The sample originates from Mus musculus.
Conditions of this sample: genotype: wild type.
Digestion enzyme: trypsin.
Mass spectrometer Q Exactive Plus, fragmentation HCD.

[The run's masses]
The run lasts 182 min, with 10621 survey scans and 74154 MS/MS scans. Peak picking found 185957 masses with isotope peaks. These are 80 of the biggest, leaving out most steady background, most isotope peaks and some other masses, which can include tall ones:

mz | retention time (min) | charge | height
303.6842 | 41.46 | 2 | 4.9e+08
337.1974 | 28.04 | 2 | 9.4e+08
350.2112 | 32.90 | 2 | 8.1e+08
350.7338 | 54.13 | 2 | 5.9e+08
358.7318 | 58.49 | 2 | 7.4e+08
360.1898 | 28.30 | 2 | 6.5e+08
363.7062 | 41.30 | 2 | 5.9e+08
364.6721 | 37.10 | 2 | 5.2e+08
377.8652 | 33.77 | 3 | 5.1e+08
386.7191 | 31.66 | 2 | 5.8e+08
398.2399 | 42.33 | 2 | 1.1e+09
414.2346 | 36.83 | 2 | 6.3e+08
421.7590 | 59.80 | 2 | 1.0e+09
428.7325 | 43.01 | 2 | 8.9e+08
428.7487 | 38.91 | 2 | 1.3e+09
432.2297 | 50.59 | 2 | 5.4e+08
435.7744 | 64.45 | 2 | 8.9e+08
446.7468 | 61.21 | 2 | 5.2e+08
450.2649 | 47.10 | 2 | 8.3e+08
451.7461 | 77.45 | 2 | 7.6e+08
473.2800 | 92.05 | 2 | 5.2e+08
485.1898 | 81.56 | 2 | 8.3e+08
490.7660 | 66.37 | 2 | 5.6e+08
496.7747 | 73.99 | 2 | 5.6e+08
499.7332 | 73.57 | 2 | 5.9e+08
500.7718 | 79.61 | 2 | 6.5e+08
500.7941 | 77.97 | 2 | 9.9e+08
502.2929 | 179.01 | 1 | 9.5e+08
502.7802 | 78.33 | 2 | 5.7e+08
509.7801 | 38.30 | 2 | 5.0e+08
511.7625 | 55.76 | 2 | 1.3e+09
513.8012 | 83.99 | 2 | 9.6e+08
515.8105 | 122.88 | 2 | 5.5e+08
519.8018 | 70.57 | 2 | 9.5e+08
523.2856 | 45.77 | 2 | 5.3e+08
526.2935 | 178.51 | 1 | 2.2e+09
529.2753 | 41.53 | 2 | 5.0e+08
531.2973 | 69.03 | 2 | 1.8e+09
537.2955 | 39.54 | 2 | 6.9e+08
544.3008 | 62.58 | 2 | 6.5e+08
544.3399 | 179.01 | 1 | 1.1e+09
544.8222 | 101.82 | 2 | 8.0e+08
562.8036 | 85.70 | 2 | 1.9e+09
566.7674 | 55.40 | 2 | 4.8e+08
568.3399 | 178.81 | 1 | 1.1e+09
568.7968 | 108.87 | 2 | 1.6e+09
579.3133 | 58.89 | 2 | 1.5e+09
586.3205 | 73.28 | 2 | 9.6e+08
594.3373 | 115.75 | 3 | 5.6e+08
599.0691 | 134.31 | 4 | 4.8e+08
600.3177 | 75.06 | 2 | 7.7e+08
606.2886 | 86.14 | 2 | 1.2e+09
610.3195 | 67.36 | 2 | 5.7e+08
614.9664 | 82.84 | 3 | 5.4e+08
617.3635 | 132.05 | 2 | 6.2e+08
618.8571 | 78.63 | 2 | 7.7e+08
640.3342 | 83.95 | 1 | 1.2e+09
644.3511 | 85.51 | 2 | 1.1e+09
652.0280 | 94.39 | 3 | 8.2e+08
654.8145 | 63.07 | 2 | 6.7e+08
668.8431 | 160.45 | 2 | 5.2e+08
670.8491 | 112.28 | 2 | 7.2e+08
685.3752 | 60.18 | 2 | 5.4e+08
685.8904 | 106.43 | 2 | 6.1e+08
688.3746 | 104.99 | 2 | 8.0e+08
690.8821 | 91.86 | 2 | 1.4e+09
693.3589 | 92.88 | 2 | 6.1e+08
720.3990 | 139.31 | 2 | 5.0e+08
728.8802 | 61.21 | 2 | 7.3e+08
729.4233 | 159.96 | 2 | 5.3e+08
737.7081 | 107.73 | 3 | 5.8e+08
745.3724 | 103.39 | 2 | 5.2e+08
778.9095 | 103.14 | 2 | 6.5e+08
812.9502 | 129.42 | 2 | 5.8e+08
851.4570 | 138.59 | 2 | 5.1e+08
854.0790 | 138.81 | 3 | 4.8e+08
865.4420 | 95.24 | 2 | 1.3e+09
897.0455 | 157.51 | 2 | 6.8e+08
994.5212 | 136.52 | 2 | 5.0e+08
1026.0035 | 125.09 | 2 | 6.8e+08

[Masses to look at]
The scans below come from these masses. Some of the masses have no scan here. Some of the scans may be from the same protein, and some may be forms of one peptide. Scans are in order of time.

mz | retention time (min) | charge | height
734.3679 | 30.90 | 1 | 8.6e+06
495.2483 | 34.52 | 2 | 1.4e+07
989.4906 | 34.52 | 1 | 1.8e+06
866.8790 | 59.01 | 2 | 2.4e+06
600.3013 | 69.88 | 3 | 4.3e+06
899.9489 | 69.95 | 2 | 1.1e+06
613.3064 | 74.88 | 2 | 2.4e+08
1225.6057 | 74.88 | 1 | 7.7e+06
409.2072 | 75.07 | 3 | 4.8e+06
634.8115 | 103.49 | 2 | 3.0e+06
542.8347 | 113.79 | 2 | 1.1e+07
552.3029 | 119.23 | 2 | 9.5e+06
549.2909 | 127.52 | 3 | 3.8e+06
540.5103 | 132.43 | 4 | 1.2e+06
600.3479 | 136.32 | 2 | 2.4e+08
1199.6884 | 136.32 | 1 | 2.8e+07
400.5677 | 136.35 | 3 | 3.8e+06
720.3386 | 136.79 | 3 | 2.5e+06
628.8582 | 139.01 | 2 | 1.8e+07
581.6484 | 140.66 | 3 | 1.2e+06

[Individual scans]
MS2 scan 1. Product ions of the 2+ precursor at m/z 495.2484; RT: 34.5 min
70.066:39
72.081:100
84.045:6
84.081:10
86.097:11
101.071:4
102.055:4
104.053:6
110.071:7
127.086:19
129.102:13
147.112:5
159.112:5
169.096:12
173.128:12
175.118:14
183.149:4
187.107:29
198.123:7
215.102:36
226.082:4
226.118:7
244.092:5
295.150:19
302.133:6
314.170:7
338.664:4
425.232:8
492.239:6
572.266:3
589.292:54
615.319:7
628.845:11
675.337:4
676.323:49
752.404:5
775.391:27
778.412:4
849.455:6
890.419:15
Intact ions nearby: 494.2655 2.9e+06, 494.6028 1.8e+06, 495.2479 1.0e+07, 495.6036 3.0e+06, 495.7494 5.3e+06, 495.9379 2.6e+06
Peptide matches: {"VDVSPTSQ(deam)R": "95%"}
From: Aconitate hydratase, mitochondrial (Aco2, Q99KI0)
Interpreted peaks: 70.07 is imm P, 72.08 is imm V, 175.12 is y_1, 187.11 is a_2, 215.10 is b_2, 295.15 is y_5^2, 302.13 is int. DVS, 314.17 is b_3, 338.66 is y_6^2, 492.24 is y_4, 572.27 is y_5-17, 589.29 is y_5, 676.32 is y_6, 775.39 is y_7, 890.42 is y_8

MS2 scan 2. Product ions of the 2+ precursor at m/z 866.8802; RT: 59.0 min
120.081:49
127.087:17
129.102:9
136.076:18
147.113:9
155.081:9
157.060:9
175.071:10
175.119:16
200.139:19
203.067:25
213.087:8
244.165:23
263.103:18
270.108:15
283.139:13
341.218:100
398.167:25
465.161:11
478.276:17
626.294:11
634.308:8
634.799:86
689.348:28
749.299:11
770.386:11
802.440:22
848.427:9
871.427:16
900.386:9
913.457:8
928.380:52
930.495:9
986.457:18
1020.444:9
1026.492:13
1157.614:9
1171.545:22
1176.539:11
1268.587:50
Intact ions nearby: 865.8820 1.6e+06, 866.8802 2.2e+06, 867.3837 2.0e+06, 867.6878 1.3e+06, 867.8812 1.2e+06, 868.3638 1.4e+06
Peptide matches: {"SDFDPGQDTYQ(deam)HPPK": "98%"}
From: Aconitate hydratase, mitochondrial (Aco2, Q99KI0)
Interpreted peaks: 120.08 is imm F, 127.09 is int. PG-28, 129.10 is y_1-18, 136.08 is imm Y, 147.11 is y_1, 155.08 is int. PG, 175.07 is a_2, 203.07 is b_2, 213.09 is int. DP, 244.17 is y_2, 263.10 is int. DF, 270.11 is int. DPG, 283.14 is int. PGQ, 341.22 is y_3, 398.17 is int. DPGQ, 465.16 is b_4, 478.28 is y_4, 626.29 is y_11-17^2, 634.80 is y_11^2, 770.39 is y_6, 871.43 is y_7, 986.46 is y_8, 1171.55 is y_10, 1268.59 is y_11

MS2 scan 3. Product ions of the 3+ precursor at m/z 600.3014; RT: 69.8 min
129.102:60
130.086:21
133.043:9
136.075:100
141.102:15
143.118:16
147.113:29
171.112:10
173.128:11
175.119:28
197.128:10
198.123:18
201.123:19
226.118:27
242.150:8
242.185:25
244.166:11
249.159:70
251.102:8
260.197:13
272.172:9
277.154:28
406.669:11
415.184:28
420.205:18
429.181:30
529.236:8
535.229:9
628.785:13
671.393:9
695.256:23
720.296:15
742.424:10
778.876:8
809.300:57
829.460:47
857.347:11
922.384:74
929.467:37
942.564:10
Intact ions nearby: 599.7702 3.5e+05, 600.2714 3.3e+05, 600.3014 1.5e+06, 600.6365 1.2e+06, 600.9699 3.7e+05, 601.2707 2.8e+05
Peptide matches: {"(cam)-GKC(cam)TTDHISAAGPWLK": "45%", "GK(cam)C(cam)TTDHISAAGPWLK": "25%", "something else": "30%"}
The fragments leave the site open.
From: Aconitate hydratase, mitochondrial (Aco2, Q99KI0), if the peptide is right
Interpreted peaks, taking the likeliest candidate: 129.10 is y_1-18, 130.09 is y_1-17, 133.04 is imm C(cam), 147.11 is y_1, 226.12 is b_2-17, 242.19 is y_2-18, 260.20 is y_2, 272.17 is y_4^2, 429.18 is b_7^2, 529.24 is b_9^2, 628.79 is b_12^2, 671.39 is y_6, 720.30 is b_6, 742.42 is y_7, 778.88 is y_14^2, 829.46 is y_8, 857.35 is b_7

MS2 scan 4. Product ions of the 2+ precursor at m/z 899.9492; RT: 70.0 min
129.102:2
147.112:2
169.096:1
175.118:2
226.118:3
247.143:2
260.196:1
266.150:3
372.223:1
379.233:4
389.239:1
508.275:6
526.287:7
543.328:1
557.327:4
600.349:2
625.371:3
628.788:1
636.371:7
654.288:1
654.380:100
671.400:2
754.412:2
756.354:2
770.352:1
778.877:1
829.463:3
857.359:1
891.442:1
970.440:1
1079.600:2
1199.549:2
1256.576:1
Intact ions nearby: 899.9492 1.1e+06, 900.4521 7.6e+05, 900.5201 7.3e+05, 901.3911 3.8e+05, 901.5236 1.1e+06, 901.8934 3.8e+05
Peptide matches: {"(cam)-GKC(cam)TTDHISAAGPWLK": "25%", "GK(cam)C(cam)TTDHISAAGPWLK": "15%", "something else": "60%"}
The fragments leave the site open.
From: Aconitate hydratase, mitochondrial (Aco2, Q99KI0), if the peptide is right
Interpreted peaks, taking the likeliest candidate: 129.10 is y_1-18, 147.11 is y_1, 226.12 is b_2-17, 260.20 is y_2, 543.33 is y_4, 600.35 is y_5, 628.79 is b_12^2, 770.35 is b_14^2, 778.88 is y_14^2, 829.46 is y_8, 857.36 is b_7, 891.44 is precursor-17^2, 970.44 is b_8, 1079.60 is y_10, 1199.55 is b_11, 1256.58 is b_12

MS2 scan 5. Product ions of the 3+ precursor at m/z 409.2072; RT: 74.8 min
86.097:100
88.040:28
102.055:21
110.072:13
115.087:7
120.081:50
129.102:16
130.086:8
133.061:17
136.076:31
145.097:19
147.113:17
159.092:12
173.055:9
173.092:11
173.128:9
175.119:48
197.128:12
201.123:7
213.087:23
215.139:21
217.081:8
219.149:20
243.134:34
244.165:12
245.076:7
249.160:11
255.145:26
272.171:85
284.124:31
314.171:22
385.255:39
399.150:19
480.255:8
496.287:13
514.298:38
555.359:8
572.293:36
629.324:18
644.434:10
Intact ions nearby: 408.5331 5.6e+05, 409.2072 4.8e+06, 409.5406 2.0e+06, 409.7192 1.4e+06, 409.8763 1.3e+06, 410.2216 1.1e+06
Peptide matches: {"LEAPDADELPR": "99%"}
From: Aconitate hydratase, mitochondrial (Aco2, Q99KI0)
Interpreted peaks: 86.10 is imm L/I, 88.04 is imm D, 102.06 is imm E, 175.12 is y_1, 213.09 is int. PD, 215.14 is a_2, 217.08 is int. DE-28, 243.13 is b_2, 245.08 is int. DE, 255.15 is y_2-17, 272.17 is y_2, 284.12 is int. APD, 314.17 is b_3, 385.26 is y_3, 399.15 is int. PDAD, 496.29 is y_4-18, 514.30 is y_4, 629.32 is y_5

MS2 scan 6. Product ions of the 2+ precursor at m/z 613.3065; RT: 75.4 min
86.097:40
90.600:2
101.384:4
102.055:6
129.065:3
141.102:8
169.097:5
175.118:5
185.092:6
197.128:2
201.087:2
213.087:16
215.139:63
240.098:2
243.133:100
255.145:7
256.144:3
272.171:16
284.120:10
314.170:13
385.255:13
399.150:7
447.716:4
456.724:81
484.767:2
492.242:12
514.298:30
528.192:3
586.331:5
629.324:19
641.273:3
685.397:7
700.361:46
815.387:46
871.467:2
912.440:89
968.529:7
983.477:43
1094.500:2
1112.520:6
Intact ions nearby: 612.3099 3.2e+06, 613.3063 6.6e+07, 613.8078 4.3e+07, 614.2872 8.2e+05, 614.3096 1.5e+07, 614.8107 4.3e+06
The same neutral mass as scan 5, at another charge. Recurring here: that scan's b_2, b_3, y_1, y_2, y_3, y_4 and y_5.
Peptide matches: {"LEAPDADELPR": "99%"}
From: Aconitate hydratase, mitochondrial (Aco2, Q99KI0)
Interpreted peaks: 86.10 is imm L/I, 102.06 is imm E, 141.10 is int. AP-28, 169.10 is int. AP, 175.12 is y_1, 185.09 is int. PD-28, 201.09 is int. EA, 213.09 is int. PD, 215.14 is a_2, 243.13 is b_2, 255.15 is y_2-17, 272.17 is y_2, 314.17 is b_3, 385.26 is y_3, 399.15 is int. PDAD, 447.72 is y_8-18^2, 456.72 is y_8^2, 492.24 is y_9^2, 514.30 is y_4, 528.19 is int. PDADE, 629.32 is y_5, 641.27 is int. PDADEL, 700.36 is y_6, 815.39 is y_7, 912.44 is y_8, 983.48 is y_9, 1094.50 is y_10-18, 1112.52 is y_10

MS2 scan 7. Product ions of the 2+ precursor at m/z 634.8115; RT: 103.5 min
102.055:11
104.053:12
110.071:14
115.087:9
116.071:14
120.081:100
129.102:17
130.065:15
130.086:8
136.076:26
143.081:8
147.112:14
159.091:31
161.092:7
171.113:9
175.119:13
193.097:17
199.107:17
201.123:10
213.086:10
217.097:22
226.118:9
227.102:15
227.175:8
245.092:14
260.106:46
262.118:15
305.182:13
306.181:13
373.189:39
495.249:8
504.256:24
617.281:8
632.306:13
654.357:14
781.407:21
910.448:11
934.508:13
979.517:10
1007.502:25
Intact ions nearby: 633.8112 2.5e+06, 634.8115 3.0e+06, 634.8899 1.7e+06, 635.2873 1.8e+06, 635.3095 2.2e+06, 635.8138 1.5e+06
Peptide matches: {"FNPETDFLTGK": "99%"}
From: Aconitate hydratase, mitochondrial (Aco2, Q99KI0)
Interpreted peaks: 102.06 is imm E, 120.08 is imm F, 129.10 is y_1-18, 130.09 is y_1-17, 147.11 is y_1, 245.09 is b_2-17, 262.12 is b_2, 305.18 is y_3, 495.25 is y_9-18^2, 504.26 is y_9^2, 781.41 is y_7, 910.45 is y_8, 1007.50 is y_9

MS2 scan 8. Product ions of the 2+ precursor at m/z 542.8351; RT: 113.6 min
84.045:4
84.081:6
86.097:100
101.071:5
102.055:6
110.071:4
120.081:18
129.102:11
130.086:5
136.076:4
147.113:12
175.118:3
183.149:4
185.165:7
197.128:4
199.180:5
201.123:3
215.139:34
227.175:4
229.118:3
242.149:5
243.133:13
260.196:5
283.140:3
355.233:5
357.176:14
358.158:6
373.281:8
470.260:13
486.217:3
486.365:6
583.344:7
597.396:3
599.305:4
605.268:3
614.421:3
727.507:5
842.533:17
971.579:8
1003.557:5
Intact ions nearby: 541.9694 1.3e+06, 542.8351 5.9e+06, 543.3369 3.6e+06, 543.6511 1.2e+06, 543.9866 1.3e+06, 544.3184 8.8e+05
Peptide matches: {"LEDLQILIK": "99%"}
From: Aconitate hydratase, mitochondrial (Aco2, Q99KI0)
Interpreted peaks: 84.05 is imm E-18, 84.08 is imm K-17, 86.10 is imm L/I, 101.07 is imm Q, 102.06 is imm E, 129.10 is y_1-18, 130.09 is y_1-17, 147.11 is y_1, 199.18 is int. IL-28, 201.12 is int. DL-28, 215.14 is a_2, 227.18 is int. IL, 229.12 is int. DL, 242.15 is int. LQ, 243.13 is b_2, 260.20 is y_2, 355.23 is int. LQI, 357.18 is int. DLQ, 358.16 is b_3, 373.28 is y_3, 470.26 is int. DLQI, 486.22 is int. EDLQ, 486.37 is y_4, 597.40 is y_5-17, 599.31 is b_5, 614.42 is y_5, 727.51 is y_6, 842.53 is y_7, 971.58 is y_8

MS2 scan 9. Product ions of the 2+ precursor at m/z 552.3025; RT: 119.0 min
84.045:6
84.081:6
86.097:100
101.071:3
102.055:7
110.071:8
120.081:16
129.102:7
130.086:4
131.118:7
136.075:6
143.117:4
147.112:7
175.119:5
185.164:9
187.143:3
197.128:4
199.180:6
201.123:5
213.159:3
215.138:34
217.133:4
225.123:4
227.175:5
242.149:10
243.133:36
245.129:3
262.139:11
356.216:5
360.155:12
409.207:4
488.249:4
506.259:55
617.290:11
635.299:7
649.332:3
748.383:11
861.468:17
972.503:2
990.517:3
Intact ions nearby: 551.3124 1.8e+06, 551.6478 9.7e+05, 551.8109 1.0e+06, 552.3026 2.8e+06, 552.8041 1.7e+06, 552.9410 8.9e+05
Peptide matches: {"LQ(deam)LLEPFDK": "99%"}
From: Aconitate hydratase, mitochondrial (Aco2, Q99KI0)
Interpreted peaks: 84.05 is imm E-18, 84.08 is imm K-17, 86.10 is imm L/I, 102.06 is imm E, 120.08 is imm F, 129.10 is y_1-18, 130.09 is y_1-17, 147.11 is y_1, 199.18 is int. LL-28, 215.14 is a_2, 217.13 is int. PF-28, 225.12 is b_2-18, 227.18 is int. LL, 243.13 is b_2, 245.13 is int. PF, 262.14 is y_2, 356.22 is b_3, 360.16 is int. PFD, 409.21 is y_3, 488.25 is y_4-18, 506.26 is y_4, 617.29 is y_5-18, 635.30 is y_5, 748.38 is y_6, 861.47 is y_7, 972.50 is y_8-18, 990.52 is y_8

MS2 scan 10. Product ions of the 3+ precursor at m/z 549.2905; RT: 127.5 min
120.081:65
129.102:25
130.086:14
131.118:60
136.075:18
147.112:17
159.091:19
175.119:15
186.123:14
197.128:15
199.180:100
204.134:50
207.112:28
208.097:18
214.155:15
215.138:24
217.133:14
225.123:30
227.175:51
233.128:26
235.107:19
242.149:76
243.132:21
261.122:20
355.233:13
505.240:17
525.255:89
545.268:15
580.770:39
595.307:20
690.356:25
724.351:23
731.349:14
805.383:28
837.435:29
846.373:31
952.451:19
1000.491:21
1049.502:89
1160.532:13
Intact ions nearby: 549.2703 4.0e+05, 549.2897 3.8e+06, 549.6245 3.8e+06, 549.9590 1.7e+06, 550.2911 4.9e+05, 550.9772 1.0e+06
Peptide matches: {"LQLLEPFDK(cam)WDGK": "90%"}
From: Aconitate hydratase, mitochondrial (Aco2, Q99KI0)
Interpreted peaks: 120.08 is imm F, 129.10 is y_1-18, 130.09 is y_1-17, 147.11 is y_1, 159.09 is imm W, 186.12 is y_2-18, 199.18 is int. LL-28, 204.13 is y_2, 214.16 is a_2, 215.14 is int. LE-28, 225.12 is b_2-17, 227.18 is int. LL, 242.15 is b_2, 243.13 is int. LE, 355.23 is b_3, 505.24 is y_4, 525.26 is y_8^2, 545.27 is int. PFDK(cam), 580.77 is y_9-18^2, 690.36 is y_5, 731.35 is int. PFDK(cam)W, 805.38 is y_6, 846.37 is int. PFDK(cam)WD, 952.45 is y_7, 1049.50 is y_8, 1160.53 is y_9-18

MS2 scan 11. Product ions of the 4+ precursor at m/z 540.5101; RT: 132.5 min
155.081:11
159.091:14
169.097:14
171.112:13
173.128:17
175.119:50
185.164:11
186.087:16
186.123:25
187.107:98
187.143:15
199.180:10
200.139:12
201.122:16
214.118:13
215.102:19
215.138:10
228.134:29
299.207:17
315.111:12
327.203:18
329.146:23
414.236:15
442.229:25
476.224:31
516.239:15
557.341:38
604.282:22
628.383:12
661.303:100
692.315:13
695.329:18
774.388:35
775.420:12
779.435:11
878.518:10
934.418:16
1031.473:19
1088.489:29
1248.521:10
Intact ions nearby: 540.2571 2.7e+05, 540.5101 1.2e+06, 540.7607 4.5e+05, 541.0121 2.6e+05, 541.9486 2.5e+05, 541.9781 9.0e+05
Peptide matches: {"DVGGIVLANAC(cam)GPC(cam)IGQWDR isolated at M+1": "98%"}
From: Aconitate hydratase, mitochondrial (Aco2, Q99KI0)
Interpreted peaks: 155.08 is int. GP, 159.09 is imm W, 171.11 is int. GI, 175.12 is y_1, 186.09 is int. AN, 187.11 is a_2, 214.12 is int. VGG, 215.10 is b_2, 228.13 is int. GGI, 315.11 is int. C(cam)GP, 327.20 is int. VGGI, 329.15 is b_4, 414.24 is a_5, 442.23 is b_5, 476.22 is y_3, 516.24 is y_8^2, 604.28 is y_4, 661.30 is y_5, 774.39 is y_6, 934.42 is y_7, 1031.47 is y_8, 1088.49 is y_9, 1248.52 is y_10

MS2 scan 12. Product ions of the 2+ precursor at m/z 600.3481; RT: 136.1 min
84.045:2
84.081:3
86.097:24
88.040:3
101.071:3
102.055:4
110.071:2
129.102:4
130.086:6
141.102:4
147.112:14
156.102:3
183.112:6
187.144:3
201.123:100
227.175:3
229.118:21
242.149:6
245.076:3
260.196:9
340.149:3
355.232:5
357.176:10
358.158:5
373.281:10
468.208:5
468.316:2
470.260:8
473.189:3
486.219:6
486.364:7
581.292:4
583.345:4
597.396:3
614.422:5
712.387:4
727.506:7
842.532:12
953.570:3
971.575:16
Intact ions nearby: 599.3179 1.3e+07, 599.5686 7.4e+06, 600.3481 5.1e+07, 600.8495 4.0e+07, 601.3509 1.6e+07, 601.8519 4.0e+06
Against scan 8, this peptide measures about 115.03 Da heavier. Recurring here: scan 8's y_1, y_2, y_3, y_4, y_5, y_6, y_7 and y_8. Shifted by that mass: that scan's b_2 to 358.16 (b_3 here), b_3 to 473.19 (b_4 here).
Peptide matches: {"DLEDLQILIK": "99%"}
From: Aconitate hydratase, mitochondrial (Aco2, Q99KI0)
Interpreted peaks: 84.05 is imm E-18, 84.08 is imm K-17, 86.10 is imm L/I, 88.04 is a_1, 101.07 is imm Q, 102.06 is imm E, 129.10 is y_1-18, 130.09 is y_1-17, 147.11 is y_1, 201.12 is a_2, 227.18 is int. IL, 229.12 is b_2, 242.15 is int. LQ, 245.08 is int. ED, 260.20 is y_2, 340.15 is b_3-18, 355.23 is int. LQI, 357.18 is int. DLQ, 358.16 is b_3, 373.28 is y_3, 468.32 is int. LQIL, 470.26 is int. DLQI, 473.19 is b_4, 486.22 is int. EDLQ, 486.36 is y_4, 597.40 is y_5-17, 614.42 is y_5, 727.51 is y_6, 842.53 is y_7, 953.57 is y_8-18, 971.58 is y_8

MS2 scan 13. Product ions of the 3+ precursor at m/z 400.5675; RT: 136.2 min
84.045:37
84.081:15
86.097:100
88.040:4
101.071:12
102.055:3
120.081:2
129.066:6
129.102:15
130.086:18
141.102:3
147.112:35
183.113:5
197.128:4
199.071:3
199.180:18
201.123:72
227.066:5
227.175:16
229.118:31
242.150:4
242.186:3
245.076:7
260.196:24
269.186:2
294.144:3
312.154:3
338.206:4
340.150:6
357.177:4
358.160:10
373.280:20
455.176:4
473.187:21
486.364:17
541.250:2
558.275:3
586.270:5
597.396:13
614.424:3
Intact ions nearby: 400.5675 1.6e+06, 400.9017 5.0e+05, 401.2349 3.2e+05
Same neutral mass as scan 12, at another charge and at about the same time. Recurring here: scan 12's b_2, b_3, b_4, y_1, y_2, y_3, y_4 and y_5.
Peptide matches: {"DLEDLQILIK": "99%"}
From: Aconitate hydratase, mitochondrial (Aco2, Q99KI0)
Interpreted peaks: 84.05 is imm E-18, 84.08 is imm K-17, 86.10 is imm L/I, 88.04 is a_1, 101.07 is imm Q, 102.06 is imm E, 129.10 is y_1-18, 130.09 is y_1-17, 147.11 is y_1, 199.18 is int. IL-28, 201.12 is a_2, 227.07 is int. ED-18, 227.18 is int. IL, 229.12 is b_2, 242.15 is int. LQ, 242.19 is y_2-18, 245.08 is int. ED, 260.20 is y_2, 340.15 is b_3-18, 357.18 is int. DLQ, 358.16 is b_3, 373.28 is y_3, 455.18 is b_4-18, 473.19 is b_4, 486.36 is y_4, 558.28 is a_5, 586.27 is b_5, 597.40 is y_5-17, 614.42 is y_5

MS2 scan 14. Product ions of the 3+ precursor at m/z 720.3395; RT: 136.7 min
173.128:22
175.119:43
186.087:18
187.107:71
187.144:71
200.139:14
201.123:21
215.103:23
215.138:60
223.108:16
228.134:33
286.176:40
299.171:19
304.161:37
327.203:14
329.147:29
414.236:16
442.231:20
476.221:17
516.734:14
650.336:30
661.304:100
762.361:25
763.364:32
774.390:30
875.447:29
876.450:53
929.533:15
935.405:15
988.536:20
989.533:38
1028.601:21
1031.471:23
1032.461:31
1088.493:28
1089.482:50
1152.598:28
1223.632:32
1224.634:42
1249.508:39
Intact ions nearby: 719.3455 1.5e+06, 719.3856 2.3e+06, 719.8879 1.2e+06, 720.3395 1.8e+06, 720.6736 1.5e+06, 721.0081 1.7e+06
Peptide matches: unknown

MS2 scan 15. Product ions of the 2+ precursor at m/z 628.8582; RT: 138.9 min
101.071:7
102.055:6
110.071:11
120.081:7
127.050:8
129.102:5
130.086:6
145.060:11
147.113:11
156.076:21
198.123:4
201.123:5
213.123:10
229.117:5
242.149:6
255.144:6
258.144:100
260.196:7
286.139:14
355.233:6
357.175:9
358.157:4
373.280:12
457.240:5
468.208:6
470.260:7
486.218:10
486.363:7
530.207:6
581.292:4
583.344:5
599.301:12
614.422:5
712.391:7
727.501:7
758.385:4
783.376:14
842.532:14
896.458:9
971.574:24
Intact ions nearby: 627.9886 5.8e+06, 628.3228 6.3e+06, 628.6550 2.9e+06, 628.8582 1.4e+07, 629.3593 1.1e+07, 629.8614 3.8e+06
Relative to scan 12, this peptide measures about 57.02 Da heavier. Shared peaks include scan 12's y_1, y_2, y_3, y_4, y_5, y_6, y_7 and y_8. Moved by the same mass: scan 12's b_2 to 286.14, b_4 to 530.21.
Peptide matches: {"(cam)-DLEDLQILIK": "65%", "D(cam)LEDLQILIK": "5%", "something else": "30%"}
The fragments leave the site open.
From: Aconitate hydratase, mitochondrial (Aco2, Q99KI0), if the peptide is right
Interpreted peaks, taking the likeliest candidate: 101.07 is imm Q, 102.06 is imm E, 129.10 is y_1-18, 130.09 is y_1-17, 145.06 is a_1, 147.11 is y_1, 201.12 is int. DL-28, 229.12 is int. DL, 242.15 is int. LQ, 258.14 is a_2, 260.20 is y_2, 286.14 is b_2, 355.23 is int. LQI, 357.18 is int. DLQ, 358.16 is int. LED, 373.28 is y_3, 470.26 is int. DLQI, 486.22 is int. EDLQ, 486.36 is y_4, 530.21 is b_4, 614.42 is y_5, 727.50 is y_6, 842.53 is y_7, 971.57 is y_8

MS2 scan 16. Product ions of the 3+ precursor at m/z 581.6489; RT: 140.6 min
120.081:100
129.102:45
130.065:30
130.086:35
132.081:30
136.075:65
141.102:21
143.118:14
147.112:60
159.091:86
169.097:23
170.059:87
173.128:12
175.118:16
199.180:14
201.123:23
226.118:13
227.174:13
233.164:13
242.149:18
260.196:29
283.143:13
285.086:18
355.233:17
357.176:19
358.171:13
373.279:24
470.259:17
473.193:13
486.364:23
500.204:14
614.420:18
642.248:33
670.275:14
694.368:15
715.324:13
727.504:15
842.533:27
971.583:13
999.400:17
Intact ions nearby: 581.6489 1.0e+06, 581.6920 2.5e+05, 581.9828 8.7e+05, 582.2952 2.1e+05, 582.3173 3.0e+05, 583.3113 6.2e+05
Compared with scan 12, this peptide measures about 543.24 Da heavier. The peaks in common include scan 12's y_1, y_2, y_3, y_4, y_5, y_6, y_7 and y_8.
Peptide matches: {"WDGK(cam)DLEDLQILIK": "55%", "WDGKD(cam)LEDLQILIK": "10%", "something else": "35%"}
The fragments leave the site open.
From: Aconitate hydratase, mitochondrial (Aco2, Q99KI0), if the peptide is right
Interpreted peaks, taking the likeliest candidate: 129.10 is y_1-18, 130.09 is y_1-17, 147.11 is y_1, 159.09 is imm W, 260.20 is y_2, 355.23 is int. LQI, 357.18 is int. DLQ, 358.17 is int. DGK(cam), 373.28 is y_3, 470.26 is int. DLQI, 486.36 is y_4, 500.20 is b_8-17^2, 614.42 is y_5, 642.25 is b_5-17, 727.50 is y_6, 842.53 is y_7, 971.58 is y_8, 999.40 is b_8-17

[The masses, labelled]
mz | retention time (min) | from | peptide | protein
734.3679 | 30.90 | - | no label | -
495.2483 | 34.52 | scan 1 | VDVSPTSQ(deam)R | Aco2
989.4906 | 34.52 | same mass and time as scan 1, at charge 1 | VDVSPTSQ(deam)R | Aco2
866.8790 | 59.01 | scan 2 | SDFDPGQDTYQ(deam)HPPK | Aco2
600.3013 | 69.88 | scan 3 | (cam)-GKC(cam)TTDHISAAGPWLK (only a guess) | Aco2, if the peptide is right
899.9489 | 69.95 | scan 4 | (cam)-GKC(cam)TTDHISAAGPWLK (only a guess) | Aco2, if the peptide is right
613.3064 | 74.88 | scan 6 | LEAPDADELPR | Aco2
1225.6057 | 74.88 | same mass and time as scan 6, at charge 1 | LEAPDADELPR | Aco2
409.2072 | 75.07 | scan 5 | LEAPDADELPR | Aco2
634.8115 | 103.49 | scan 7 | FNPETDFLTGK | Aco2
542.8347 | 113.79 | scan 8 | LEDLQILIK | Aco2
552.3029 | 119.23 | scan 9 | LQ(deam)LLEPFDK | Aco2
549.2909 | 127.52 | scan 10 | LQLLEPFDK(cam)WDGK | Aco2
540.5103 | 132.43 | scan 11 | DVGGIVLANAC(cam)GPC(cam)IGQWDR isolated at M+1 | Aco2
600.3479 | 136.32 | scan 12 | DLEDLQILIK | Aco2
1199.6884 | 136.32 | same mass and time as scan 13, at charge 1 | DLEDLQILIK | Aco2
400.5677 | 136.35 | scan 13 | DLEDLQILIK | Aco2
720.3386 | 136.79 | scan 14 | no label | -
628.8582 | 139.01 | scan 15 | (cam)-DLEDLQILIK (uncertain) | Aco2, if the peptide is right
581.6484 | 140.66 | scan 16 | WDGK(cam)DLEDLQILIK (uncertain) | Aco2, if the peptide is right

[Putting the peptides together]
- Scans 1, 2, 5, 6, 7, 8, 9, 10, 11, 12 and 13: 9 peptides of Aconitate hydratase, mitochondrial (Aco2, Q99KI0). These scans cover residues 438-457, 507-517, 524-549 and 556-587 of its 780 residues. Scans 3, 4, 15 and 16 may belong here too.